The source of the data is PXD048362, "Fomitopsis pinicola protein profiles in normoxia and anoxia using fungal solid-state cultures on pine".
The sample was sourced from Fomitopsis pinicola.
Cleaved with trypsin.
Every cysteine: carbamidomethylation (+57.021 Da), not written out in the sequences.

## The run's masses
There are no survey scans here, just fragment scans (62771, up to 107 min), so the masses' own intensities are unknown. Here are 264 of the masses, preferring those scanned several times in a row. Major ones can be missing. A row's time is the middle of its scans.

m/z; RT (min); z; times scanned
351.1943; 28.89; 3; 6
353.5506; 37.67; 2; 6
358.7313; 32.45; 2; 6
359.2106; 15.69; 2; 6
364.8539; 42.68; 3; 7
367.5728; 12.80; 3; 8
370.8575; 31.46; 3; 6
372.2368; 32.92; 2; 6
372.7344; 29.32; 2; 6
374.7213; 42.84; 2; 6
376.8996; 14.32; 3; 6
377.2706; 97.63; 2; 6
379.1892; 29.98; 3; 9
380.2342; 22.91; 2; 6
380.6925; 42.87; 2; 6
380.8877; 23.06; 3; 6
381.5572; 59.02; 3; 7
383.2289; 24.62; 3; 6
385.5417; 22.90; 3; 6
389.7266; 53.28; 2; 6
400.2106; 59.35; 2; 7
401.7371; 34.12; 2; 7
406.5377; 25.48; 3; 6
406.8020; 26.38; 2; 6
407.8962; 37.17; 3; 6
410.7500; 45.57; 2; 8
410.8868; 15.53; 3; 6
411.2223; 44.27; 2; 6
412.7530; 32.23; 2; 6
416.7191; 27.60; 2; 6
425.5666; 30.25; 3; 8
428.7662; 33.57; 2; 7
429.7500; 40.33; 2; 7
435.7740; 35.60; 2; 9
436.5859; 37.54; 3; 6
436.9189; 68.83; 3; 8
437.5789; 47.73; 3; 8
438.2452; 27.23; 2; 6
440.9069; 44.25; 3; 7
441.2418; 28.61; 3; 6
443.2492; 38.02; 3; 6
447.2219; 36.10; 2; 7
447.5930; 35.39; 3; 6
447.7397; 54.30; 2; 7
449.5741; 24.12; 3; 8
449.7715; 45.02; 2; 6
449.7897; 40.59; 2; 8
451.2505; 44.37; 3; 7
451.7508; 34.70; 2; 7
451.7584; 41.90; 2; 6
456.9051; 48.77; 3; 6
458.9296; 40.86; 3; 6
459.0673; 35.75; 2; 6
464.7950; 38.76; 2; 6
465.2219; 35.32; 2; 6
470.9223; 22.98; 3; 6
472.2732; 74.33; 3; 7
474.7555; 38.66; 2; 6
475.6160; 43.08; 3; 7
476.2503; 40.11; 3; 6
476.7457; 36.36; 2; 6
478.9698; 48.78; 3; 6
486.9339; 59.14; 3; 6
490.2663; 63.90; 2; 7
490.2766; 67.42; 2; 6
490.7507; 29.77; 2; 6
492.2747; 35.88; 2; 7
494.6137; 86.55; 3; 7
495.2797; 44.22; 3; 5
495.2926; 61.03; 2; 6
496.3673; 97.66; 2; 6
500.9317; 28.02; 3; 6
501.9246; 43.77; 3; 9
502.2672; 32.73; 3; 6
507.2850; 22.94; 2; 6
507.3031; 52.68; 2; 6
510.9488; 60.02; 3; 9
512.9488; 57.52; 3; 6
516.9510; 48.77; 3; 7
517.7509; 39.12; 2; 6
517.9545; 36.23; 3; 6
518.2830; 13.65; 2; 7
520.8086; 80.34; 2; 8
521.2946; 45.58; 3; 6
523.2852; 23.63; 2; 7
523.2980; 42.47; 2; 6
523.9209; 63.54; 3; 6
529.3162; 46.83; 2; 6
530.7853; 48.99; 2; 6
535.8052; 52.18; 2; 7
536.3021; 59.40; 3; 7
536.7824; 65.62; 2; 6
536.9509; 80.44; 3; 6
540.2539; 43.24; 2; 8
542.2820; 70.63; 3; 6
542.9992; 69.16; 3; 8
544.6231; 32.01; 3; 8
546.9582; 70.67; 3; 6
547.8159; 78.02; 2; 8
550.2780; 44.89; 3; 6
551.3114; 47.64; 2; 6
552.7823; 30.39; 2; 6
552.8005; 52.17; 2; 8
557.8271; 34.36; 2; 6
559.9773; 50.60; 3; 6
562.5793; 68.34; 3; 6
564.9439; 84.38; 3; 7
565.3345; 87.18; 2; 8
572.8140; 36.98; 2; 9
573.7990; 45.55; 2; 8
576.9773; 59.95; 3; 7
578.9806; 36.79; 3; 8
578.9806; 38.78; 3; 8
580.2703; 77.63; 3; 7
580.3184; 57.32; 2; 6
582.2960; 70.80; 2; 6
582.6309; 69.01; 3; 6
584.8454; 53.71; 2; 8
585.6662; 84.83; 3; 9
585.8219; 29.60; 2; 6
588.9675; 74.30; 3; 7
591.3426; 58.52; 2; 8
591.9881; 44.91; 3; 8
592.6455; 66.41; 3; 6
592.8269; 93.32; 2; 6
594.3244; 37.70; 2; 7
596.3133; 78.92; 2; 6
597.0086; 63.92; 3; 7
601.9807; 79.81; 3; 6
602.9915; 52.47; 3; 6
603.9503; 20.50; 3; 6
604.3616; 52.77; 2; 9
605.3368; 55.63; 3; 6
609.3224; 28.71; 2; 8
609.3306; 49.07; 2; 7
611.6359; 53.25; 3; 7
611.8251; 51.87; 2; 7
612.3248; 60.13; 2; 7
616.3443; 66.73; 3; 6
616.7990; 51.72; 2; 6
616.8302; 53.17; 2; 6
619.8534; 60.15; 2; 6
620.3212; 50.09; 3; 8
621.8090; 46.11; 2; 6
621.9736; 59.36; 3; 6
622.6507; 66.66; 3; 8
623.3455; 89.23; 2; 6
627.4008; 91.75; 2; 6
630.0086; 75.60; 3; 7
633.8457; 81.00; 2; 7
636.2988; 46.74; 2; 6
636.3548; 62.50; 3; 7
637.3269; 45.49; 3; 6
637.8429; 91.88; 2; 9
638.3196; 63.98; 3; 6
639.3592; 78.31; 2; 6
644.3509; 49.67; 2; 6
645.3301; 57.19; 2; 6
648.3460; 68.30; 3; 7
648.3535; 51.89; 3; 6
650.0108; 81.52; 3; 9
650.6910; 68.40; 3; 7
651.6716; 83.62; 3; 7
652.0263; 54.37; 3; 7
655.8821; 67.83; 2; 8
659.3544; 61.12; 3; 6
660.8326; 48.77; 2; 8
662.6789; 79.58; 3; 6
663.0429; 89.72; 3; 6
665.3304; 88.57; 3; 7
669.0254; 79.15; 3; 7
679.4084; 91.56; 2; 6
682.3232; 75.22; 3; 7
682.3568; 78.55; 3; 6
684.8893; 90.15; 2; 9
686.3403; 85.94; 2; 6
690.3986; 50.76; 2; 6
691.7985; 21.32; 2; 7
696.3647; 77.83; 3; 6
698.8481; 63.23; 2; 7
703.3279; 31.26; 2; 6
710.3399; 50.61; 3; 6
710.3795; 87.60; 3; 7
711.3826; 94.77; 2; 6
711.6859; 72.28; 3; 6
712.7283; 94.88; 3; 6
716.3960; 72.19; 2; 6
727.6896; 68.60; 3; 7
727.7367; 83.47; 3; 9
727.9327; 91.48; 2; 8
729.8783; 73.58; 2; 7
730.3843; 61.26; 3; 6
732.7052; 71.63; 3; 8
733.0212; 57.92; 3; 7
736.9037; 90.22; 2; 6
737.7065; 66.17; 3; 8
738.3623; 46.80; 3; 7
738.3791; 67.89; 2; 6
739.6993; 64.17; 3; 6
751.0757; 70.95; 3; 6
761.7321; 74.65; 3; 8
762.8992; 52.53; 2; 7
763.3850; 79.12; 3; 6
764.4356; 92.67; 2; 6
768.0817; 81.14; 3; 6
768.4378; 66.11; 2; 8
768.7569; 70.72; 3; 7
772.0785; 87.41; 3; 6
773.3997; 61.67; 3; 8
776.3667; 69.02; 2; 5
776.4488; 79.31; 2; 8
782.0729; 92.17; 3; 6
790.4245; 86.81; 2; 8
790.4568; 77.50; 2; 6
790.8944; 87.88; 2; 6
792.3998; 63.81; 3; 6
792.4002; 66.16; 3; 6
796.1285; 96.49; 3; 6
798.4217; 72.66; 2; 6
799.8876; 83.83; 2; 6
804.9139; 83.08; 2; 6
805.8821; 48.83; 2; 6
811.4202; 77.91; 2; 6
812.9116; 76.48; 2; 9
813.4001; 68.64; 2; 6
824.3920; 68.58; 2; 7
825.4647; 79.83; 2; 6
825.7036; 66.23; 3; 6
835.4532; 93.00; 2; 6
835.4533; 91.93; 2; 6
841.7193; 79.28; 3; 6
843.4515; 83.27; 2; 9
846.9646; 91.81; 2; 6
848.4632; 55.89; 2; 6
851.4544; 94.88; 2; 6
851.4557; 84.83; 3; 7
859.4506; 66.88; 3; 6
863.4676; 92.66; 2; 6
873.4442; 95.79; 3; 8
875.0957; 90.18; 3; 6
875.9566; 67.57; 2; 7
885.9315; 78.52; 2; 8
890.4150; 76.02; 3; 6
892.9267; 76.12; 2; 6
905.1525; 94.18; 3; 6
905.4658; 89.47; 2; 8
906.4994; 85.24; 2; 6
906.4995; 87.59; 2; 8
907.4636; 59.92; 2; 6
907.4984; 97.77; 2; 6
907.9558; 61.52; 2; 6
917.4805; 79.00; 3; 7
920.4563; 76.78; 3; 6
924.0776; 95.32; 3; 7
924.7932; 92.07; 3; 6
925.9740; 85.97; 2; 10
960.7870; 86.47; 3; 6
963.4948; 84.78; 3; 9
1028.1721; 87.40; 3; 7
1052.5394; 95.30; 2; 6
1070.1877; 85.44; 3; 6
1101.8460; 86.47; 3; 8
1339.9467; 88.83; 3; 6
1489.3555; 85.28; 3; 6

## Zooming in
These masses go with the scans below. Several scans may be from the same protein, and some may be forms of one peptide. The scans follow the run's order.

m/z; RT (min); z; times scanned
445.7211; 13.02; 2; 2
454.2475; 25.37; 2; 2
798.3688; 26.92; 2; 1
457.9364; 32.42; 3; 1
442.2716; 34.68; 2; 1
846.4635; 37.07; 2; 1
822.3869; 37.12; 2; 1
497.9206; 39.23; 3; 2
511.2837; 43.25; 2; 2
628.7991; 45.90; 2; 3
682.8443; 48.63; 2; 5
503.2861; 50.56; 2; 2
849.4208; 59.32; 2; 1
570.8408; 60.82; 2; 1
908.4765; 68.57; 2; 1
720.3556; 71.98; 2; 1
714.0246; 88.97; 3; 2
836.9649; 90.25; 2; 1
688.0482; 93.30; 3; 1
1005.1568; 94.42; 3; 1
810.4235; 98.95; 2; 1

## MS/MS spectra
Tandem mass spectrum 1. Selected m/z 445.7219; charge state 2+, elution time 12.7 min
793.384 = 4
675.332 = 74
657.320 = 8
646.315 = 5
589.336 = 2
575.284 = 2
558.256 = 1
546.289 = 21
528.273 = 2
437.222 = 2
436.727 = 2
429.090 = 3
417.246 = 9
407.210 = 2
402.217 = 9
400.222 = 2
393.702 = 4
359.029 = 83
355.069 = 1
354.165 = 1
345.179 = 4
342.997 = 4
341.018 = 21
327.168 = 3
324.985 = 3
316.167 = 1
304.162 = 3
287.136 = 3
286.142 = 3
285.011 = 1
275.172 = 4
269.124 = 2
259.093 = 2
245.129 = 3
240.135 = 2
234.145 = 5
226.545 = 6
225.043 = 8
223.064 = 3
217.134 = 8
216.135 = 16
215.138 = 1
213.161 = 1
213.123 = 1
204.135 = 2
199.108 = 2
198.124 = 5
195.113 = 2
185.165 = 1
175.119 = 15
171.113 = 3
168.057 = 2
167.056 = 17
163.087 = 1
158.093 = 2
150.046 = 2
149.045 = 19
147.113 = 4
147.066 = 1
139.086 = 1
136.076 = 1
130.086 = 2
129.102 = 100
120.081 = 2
Assignment: PFAQGDAGK
P(correct): 0.90
Explained peaks: {"129.102": "y1-18", "217.134": "a2", "646.315": "y7", "275.172": "y3", "147.113": "y1", "793.384": "y8", "245.129": "b2", "130.086": "y1-17", "120.081": "immonium F", "204.135": "y2", "575.284": "y6", "316.167": "b3", "558.256": "y6-17"}

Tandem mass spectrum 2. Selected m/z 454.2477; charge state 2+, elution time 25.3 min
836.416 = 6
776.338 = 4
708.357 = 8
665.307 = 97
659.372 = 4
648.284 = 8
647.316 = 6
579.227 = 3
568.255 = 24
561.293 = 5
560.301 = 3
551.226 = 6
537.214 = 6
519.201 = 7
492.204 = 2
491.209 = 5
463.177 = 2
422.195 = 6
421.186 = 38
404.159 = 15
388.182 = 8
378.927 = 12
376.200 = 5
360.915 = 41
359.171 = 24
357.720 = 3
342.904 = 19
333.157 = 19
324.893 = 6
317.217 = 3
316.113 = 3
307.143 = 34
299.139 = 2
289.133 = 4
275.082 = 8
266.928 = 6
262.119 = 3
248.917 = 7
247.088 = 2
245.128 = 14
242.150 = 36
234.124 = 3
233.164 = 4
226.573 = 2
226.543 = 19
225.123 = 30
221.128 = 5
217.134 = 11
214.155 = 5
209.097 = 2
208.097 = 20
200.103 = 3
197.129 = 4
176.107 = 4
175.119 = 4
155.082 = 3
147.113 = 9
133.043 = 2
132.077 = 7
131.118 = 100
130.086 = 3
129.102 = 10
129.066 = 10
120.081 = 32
Assignment: unidentified

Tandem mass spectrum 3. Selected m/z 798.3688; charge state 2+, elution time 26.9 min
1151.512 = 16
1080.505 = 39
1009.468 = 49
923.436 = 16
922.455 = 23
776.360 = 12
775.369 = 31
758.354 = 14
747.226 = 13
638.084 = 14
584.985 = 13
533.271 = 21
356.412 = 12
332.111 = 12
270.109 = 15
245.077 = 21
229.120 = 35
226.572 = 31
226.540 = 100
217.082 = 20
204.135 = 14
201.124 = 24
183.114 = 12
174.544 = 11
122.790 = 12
Assignment: LDESAASFNQSNQGK
P(correct): 0.99
Explained peaks: {"1009.468": "y9", "1080.505": "y10", "229.120": "b2", "775.369": "y7", "201.124": "a2", "922.455": "y8", "245.077": "DE internal", "533.271": "y5", "217.082": "ES internal", "204.135": "y2", "758.354": "y7-17", "332.111": "DES internal"}

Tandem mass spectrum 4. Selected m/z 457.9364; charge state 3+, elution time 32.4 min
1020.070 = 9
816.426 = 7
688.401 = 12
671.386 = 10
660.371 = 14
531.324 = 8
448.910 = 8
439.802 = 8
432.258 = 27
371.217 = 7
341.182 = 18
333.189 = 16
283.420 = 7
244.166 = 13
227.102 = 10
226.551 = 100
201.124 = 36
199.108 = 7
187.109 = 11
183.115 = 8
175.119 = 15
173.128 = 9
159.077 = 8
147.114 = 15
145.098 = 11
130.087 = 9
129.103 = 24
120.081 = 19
Assignment: KSILAAQEVVASR
P(correct): 0.90
Explained peaks: {"432.258": "y4", "333.189": "y3", "175.119": "y1", "660.371": "y6", "531.324": "y5", "199.108": "b2-17"}

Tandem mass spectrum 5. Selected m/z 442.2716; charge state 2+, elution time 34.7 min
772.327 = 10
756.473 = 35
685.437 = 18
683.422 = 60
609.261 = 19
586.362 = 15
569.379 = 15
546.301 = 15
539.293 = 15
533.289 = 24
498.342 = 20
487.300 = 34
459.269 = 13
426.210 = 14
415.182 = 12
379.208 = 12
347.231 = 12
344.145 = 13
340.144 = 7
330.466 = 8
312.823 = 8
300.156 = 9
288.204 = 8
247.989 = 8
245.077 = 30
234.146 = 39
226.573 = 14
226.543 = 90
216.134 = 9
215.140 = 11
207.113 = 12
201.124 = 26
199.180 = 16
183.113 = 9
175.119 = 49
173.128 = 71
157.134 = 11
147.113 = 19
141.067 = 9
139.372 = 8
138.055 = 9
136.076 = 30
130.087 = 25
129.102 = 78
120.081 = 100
Assignment: TVNAPLLR
P(correct): 0.99
Explained peaks: {"173.128": "a2", "683.422": "y6", "175.119": "y1", "201.124": "b2", "498.342": "y4", "569.379": "y5", "183.113": "b2-18", "288.204": "y2"}

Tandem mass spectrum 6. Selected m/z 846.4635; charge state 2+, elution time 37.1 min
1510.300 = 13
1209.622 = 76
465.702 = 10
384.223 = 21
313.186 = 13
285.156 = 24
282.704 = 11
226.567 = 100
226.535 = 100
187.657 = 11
Assignment: AAAAVVPGGAAPAVSQAQR
P(correct): 0.60
Other contenders: something unlisted - 0.40
Explained peaks: {"1209.622": "y13", "285.156": "b4", "384.223": "b5", "313.186": "AAAV internal"}

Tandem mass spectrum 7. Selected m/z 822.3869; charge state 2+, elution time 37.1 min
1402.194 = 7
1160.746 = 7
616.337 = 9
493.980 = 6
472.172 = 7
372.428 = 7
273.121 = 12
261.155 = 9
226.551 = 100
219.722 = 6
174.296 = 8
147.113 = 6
Assignment: SGQAEGFSYTAANVNK
P(correct): 0.90
Explained peaks: {"273.121": "b3", "261.155": "y2", "616.337": "y6", "147.113": "y1"}

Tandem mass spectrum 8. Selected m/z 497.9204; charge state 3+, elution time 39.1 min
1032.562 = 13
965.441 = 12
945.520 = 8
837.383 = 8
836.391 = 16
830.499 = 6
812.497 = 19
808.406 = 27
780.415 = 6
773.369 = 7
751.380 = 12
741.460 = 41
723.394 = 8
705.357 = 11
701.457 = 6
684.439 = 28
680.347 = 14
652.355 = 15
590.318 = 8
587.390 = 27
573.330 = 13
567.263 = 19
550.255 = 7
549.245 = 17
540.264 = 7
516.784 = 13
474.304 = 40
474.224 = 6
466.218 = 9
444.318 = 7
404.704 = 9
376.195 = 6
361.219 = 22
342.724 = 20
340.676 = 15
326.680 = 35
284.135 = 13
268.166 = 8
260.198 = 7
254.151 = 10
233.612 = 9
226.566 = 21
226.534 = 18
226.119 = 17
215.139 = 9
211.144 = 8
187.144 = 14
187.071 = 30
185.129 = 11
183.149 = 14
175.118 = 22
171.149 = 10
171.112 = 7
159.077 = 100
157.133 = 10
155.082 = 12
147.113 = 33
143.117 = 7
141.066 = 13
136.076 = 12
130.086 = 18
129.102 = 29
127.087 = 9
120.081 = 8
Assignment: GSVVALEMDATDRK
P(correct): 0.90
Explained peaks: {"147.113": "y1", "129.102": "y1-18", "130.086": "y1-17", "226.119": "b3-18", "836.391": "y7", "965.441": "y8", "705.357": "y6", "590.318": "y5", "474.224": "y8-18^2+"}
Further peaks fit a co-eluting peptide: HRGDTLAGPLLSVR, charge 3, m/z 497.95; its peaks: y1 175.118, y3 361.219, b4 466.218, y4 474.304, b5 567.263, y5 587.390, b6 680.347, y6 684.439, y7 741.460, b7 751.380, b8 808.406, y8 812.497

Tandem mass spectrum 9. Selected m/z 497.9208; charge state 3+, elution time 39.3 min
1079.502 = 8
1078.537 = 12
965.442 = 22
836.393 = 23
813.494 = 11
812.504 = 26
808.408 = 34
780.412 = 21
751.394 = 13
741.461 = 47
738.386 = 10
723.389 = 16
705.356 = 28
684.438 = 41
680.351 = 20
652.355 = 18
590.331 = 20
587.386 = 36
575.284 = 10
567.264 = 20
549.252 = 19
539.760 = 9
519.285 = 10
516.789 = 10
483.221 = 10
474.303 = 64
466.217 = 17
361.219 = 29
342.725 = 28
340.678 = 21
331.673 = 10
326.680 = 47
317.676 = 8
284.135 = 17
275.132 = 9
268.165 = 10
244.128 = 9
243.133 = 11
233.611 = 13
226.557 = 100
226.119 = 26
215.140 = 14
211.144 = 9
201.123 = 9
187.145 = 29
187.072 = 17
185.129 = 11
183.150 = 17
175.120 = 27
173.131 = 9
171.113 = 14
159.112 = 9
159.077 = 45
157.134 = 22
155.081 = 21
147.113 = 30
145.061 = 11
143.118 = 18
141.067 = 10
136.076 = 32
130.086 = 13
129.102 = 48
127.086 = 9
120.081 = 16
Same precursor as scan 8 and at about the same time. Recurring here: that scan's y1, y5, y6, y7 and y8.
Assignment: GSVVALEMDATDRK
P(correct): 0.99
Explained peaks: {"129.102": "y1-18", "147.113": "y1", "705.356": "y6", "226.119": "b3-18", "836.393": "y7", "965.442": "y8", "590.331": "y5", "130.086": "y1-17", "1078.537": "y9", "145.061": "b2", "483.221": "y8^2+", "519.285": "y4", "575.284": "y10^2+", "539.760": "y9^2+", "244.128": "b3"}
Further peaks fit a co-eluting peptide: HRGDTLAGPLLSVR, charge 3, m/z 497.95; its peaks: y1 175.120, y3 361.219, b4 466.217, y4 474.303, b5 567.264, y5 587.386, b6 680.351, y6 684.438, y7 741.461, b8 808.408, y8 812.504

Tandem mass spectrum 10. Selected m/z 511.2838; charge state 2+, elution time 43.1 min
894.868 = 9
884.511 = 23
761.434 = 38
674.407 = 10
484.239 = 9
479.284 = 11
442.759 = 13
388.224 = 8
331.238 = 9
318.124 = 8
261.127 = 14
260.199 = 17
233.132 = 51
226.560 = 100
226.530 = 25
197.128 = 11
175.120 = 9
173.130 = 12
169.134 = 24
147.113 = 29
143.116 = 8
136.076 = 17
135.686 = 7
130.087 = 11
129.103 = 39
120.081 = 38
Assignment: M[Oxidation]LSTELALK
P(correct): 0.99
Explained peaks: {"233.132": "a2", "129.103": "y1-18", "761.434": "y7", "147.113": "y1", "260.199": "y2", "261.127": "b2", "197.128": "b2-64", "130.087": "y1-17", "479.284": "parent-64^2+", "674.407": "y6", "331.238": "y3"}

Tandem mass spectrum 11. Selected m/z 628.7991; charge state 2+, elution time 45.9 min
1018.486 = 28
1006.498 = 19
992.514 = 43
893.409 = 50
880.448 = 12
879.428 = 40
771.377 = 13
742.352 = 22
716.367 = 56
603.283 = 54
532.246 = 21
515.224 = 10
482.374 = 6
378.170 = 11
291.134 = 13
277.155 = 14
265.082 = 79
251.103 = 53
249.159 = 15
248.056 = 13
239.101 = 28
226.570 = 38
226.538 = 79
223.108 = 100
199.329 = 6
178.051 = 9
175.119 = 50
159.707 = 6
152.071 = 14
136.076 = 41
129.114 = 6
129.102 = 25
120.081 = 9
Assignment: none found

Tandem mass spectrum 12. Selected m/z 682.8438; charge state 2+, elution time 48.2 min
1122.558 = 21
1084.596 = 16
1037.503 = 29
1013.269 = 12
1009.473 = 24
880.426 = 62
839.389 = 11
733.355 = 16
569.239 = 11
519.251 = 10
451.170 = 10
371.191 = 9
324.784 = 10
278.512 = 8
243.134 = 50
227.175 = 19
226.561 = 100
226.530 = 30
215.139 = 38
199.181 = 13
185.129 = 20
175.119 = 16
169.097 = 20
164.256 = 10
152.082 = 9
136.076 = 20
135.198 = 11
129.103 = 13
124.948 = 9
Assignment: ELLEFQNTQSR
P(correct): 0.99
Explained peaks: {"880.426": "y7", "243.134": "b2", "215.139": "a2", "1009.473": "y8", "1122.558": "y9", "733.355": "y6", "175.119": "y1"}

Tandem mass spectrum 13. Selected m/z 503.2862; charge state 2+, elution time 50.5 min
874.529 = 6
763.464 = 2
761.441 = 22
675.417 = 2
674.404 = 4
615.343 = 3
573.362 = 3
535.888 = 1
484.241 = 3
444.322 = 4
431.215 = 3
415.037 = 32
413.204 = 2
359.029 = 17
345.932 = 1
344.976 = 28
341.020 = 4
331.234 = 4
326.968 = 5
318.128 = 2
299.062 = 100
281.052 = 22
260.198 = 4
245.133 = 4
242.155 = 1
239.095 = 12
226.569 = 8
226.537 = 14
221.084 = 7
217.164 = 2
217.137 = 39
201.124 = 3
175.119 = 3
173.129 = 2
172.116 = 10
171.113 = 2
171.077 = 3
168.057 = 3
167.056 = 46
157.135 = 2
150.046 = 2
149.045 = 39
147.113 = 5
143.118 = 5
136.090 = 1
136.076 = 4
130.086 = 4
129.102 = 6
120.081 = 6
Against scan 10, this peptide measures about 16.00 Da lighter. Shared peaks include that scan's y1, y2, y3, y6 and y7. Moved by the same mass: scan 10's b2 to 245.133.
Assignment: MLSTELALK
P(correct): 0.99
Explained peaks: {"217.137": "a2", "761.441": "y7", "874.529": "y8", "129.102": "y1-18", "147.113": "y1", "331.234": "y3", "674.404": "y6", "260.198": "y2", "245.133": "b2", "130.086": "y1-17", "444.322": "y4", "573.362": "y5"}

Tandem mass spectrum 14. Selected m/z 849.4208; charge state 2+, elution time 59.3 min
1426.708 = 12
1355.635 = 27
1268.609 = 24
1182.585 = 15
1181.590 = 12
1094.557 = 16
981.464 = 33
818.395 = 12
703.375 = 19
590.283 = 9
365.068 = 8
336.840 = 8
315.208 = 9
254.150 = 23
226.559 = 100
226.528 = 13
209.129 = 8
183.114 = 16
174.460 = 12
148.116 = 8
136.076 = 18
Assignment: LSAASSSLYDLEANTR
P(correct): 0.99
Explained peaks: {"981.464": "y8", "1355.635": "y12", "1268.609": "y11", "254.150": "b3-18", "703.375": "y6", "136.076": "immonium Y", "183.114": "b2-18", "1094.557": "y9", "1182.585": "y10 isotope", "1426.708": "y13", "1181.590": "y10", "818.395": "y7", "590.283": "y5"}

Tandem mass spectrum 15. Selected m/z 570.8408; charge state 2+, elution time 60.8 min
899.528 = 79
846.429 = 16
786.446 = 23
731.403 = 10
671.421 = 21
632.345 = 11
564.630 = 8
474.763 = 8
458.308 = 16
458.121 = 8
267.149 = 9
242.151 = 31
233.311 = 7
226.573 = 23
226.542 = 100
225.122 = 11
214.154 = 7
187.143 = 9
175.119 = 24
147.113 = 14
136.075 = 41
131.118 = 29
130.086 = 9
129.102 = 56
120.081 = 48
Assignment: LQLDNVALVR
P(correct): 0.99
Explained peaks: {"899.528": "y8", "242.151": "b2", "175.119": "y1", "786.446": "y7", "671.421": "y6", "458.308": "y4", "225.122": "b2-17", "214.154": "a2"}

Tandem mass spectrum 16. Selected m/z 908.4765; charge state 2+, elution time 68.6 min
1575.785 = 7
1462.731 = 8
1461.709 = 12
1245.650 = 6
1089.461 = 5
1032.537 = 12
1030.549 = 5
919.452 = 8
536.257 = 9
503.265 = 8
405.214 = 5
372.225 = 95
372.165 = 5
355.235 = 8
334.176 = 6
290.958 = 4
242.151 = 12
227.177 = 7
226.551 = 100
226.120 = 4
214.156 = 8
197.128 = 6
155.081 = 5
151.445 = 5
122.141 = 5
Assignment: QLISENVLTEEAATAAR
P(correct): 0.90
Explained peaks: {"1032.537": "y10", "242.151": "b2", "919.452": "y9", "214.156": "a2", "355.235": "b3", "1245.650": "y12"}

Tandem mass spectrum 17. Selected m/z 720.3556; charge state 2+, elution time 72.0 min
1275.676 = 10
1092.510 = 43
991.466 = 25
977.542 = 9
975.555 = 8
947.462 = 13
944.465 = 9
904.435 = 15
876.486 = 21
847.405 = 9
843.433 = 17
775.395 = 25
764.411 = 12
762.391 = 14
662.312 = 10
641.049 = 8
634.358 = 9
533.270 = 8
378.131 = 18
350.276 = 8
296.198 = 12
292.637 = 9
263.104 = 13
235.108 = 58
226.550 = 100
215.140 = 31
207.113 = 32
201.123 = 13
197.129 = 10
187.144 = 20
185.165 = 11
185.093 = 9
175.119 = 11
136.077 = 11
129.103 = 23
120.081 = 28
Assignment: SFLTSELEAAESR
P(correct): 0.99
Explained peaks: {"235.108": "b2", "1092.510": "y10", "207.113": "a2", "120.081": "immonium F", "991.466": "y9", "775.395": "y7", "904.435": "y8", "175.119": "y1", "662.312": "y6", "533.270": "y5"}

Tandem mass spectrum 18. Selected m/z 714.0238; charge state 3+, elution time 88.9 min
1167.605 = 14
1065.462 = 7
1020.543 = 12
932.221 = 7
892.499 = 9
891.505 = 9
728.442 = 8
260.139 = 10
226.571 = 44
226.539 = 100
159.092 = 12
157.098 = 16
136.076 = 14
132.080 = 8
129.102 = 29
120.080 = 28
Assignment: GVTWGEETLFEYLENPKK
P(correct): 0.90
Explained peaks: {"129.102": "a2", "120.080": "immonium F", "157.098": "b2", "1167.605": "y9", "136.076": "immonium Y", "1020.543": "y8", "159.092": "immonium W", "891.505": "y7", "728.442": "y6"}

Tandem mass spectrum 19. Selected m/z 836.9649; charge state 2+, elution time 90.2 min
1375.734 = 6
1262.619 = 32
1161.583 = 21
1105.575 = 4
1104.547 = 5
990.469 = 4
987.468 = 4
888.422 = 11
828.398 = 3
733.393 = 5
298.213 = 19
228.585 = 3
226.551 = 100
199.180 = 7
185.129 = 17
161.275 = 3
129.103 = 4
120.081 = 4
Assignment: IALITGGGSGIGWMIAR
P(correct): 0.90
Explained peaks: {"1262.619": "y13", "1161.583": "y12", "298.213": "b3", "185.129": "b2", "1375.734": "y14", "733.393": "y6", "1104.547": "y11"}

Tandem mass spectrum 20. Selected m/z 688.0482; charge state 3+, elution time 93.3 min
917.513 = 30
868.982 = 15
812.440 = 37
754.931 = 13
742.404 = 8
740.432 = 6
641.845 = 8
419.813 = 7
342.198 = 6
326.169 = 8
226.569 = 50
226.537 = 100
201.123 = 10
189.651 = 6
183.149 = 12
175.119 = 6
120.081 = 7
Assignment: IDPLDLLQREEVAALNPR
P(correct): 0.90
Explained peaks: {"812.440": "y14^2+", "917.513": "y16^2+", "868.982": "y15^2+", "754.931": "y13^2+", "201.123": "a2", "326.169": "b3", "641.845": "y11^2+", "740.432": "y7", "175.119": "y1", "342.198": "LDL internal"}

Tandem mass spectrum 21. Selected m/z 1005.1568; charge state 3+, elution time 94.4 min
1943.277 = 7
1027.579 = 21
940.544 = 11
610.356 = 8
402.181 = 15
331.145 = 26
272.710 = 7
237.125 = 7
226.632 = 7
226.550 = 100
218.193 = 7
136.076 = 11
Assignment: VCAVAPGVYESEMTYDTISPDLVNVVGK
P(correct): 0.60
Other contenders: something unlisted - 0.40
Explained peaks: {"331.145": "b3", "1027.579": "y10", "402.181": "CAVA internal", "136.076": "immonium Y", "940.544": "y9"}

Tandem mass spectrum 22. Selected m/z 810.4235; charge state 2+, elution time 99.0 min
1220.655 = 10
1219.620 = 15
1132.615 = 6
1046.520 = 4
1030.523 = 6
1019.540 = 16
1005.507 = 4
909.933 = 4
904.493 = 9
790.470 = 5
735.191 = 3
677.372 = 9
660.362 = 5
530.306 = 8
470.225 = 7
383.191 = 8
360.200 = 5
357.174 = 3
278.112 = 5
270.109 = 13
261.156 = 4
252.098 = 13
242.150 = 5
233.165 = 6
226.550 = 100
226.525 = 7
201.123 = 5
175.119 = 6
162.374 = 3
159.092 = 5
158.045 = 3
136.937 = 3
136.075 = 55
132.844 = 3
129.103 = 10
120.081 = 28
Assignment: [Acetyl]-ASSLSLDNLFGLQGR
P(correct): 0.99
Explained peaks: {"120.081": "immonium F", "1019.540": "y9", "1219.620": "y11", "270.109": "b3-18", "677.372": "y6", "904.493": "y8", "530.306": "y5", "383.191": "b4-18", "470.225": "b5-18", "175.119": "y1", "1132.615": "y10", "360.200": "y3", "790.470": "y7"}

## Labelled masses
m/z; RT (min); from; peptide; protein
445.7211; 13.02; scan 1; PFAQGDAGK; Cytochrome c domain-containing protein (S8EMT0)
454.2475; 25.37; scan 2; unassigned; -
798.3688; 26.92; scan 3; LDESAASFNQSNQGK; NAD-binding protein (S8FRX4)
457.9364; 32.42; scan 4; KSILAAQEVVASR; NAD-binding protein (S8FRX4)
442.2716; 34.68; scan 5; TVNAPLLR; Transketolase-like pyrimidine-binding domain-containing protein (S8EC30)
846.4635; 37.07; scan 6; AAAAVVPGGAAPAVSQAQR (uncertain); YMC020W-like alpha/beta hydrolase domain-containing protein (S8DN67), if the peptide is right
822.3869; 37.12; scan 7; SGQAEGFSYTAANVNK; Cytochrome c domain-containing protein (S8EMT0)
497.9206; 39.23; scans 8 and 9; GSVVALEMDATDRK; NAD-binding protein (S8FRX4)
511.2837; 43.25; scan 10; M[Oxidation]LSTELALK; NAD-binding protein (S8FRX4)
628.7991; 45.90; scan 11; unassigned; -
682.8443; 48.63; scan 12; ELLEFQNTQSR; YMC020W-like alpha/beta hydrolase domain-containing protein (S8DN67)
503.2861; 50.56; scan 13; MLSTELALK; NAD-binding protein (S8FRX4)
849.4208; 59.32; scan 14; LSAASSSLYDLEANTR; Transketolase-like pyrimidine-binding domain-containing protein (S8EC30)
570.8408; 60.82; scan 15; LQLDNVALVR; Transketolase-like pyrimidine-binding domain-containing protein (S8EC30)
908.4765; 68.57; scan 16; QLISENVLTEEAATAAR; Transketolase-like pyrimidine-binding domain-containing protein (S8EC30)
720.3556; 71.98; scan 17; SFLTSELEAAESR; Transketolase-like pyrimidine-binding domain-containing protein (S8EC30)
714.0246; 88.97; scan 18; GVTWGEETLFEYLENPKK; Cytochrome c domain-containing protein (S8EMT0)
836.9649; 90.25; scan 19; IALITGGGSGIGWMIAR; NAD-binding protein (S8FRX4)
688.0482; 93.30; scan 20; IDPLDLLQREEVAALNPR; Transketolase-like pyrimidine-binding domain-containing protein (S8EC30)
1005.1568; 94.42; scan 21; VCAVAPGVYESEMTYDTISPDLVNVVGK (uncertain); NAD-binding protein (S8FRX4), if the peptide is right
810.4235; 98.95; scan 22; [Acetyl]-ASSLSLDNLFGLQGR; NAD-binding protein (S8FRX4)

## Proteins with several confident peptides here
- Scans 1, 7 and 18: 3 peptides of Cytochrome c domain-containing protein (FOMPIDRAFT_1021297, S8EMT0, Fomitopsis schrenkii). These scans cover residues 2-10 and 45-78 of its 108 residues.
- Scans 3, 4, 8, 9, 10, 13, 19 and 22: 6 peptides of NAD-binding protein (FOMPIDRAFT_1028322, S8FRX4, Fomitopsis schrenkii). These scans cover residues 2-33, 52-92 and 208-216 of its 299 residues. Scan 21 may belong here too.
- Scans 5, 14, 15, 16, 17 and 20: 6 peptides of Transketolase-like pyrimidine-binding domain-containing protein (FOMPIDRAFT_1029469, S8EC30, Fomitopsis schrenkii). These scans cover residues 66-73, 88-105, 497-513, 518-530, 808-823 and 859-868 of its 960 residues.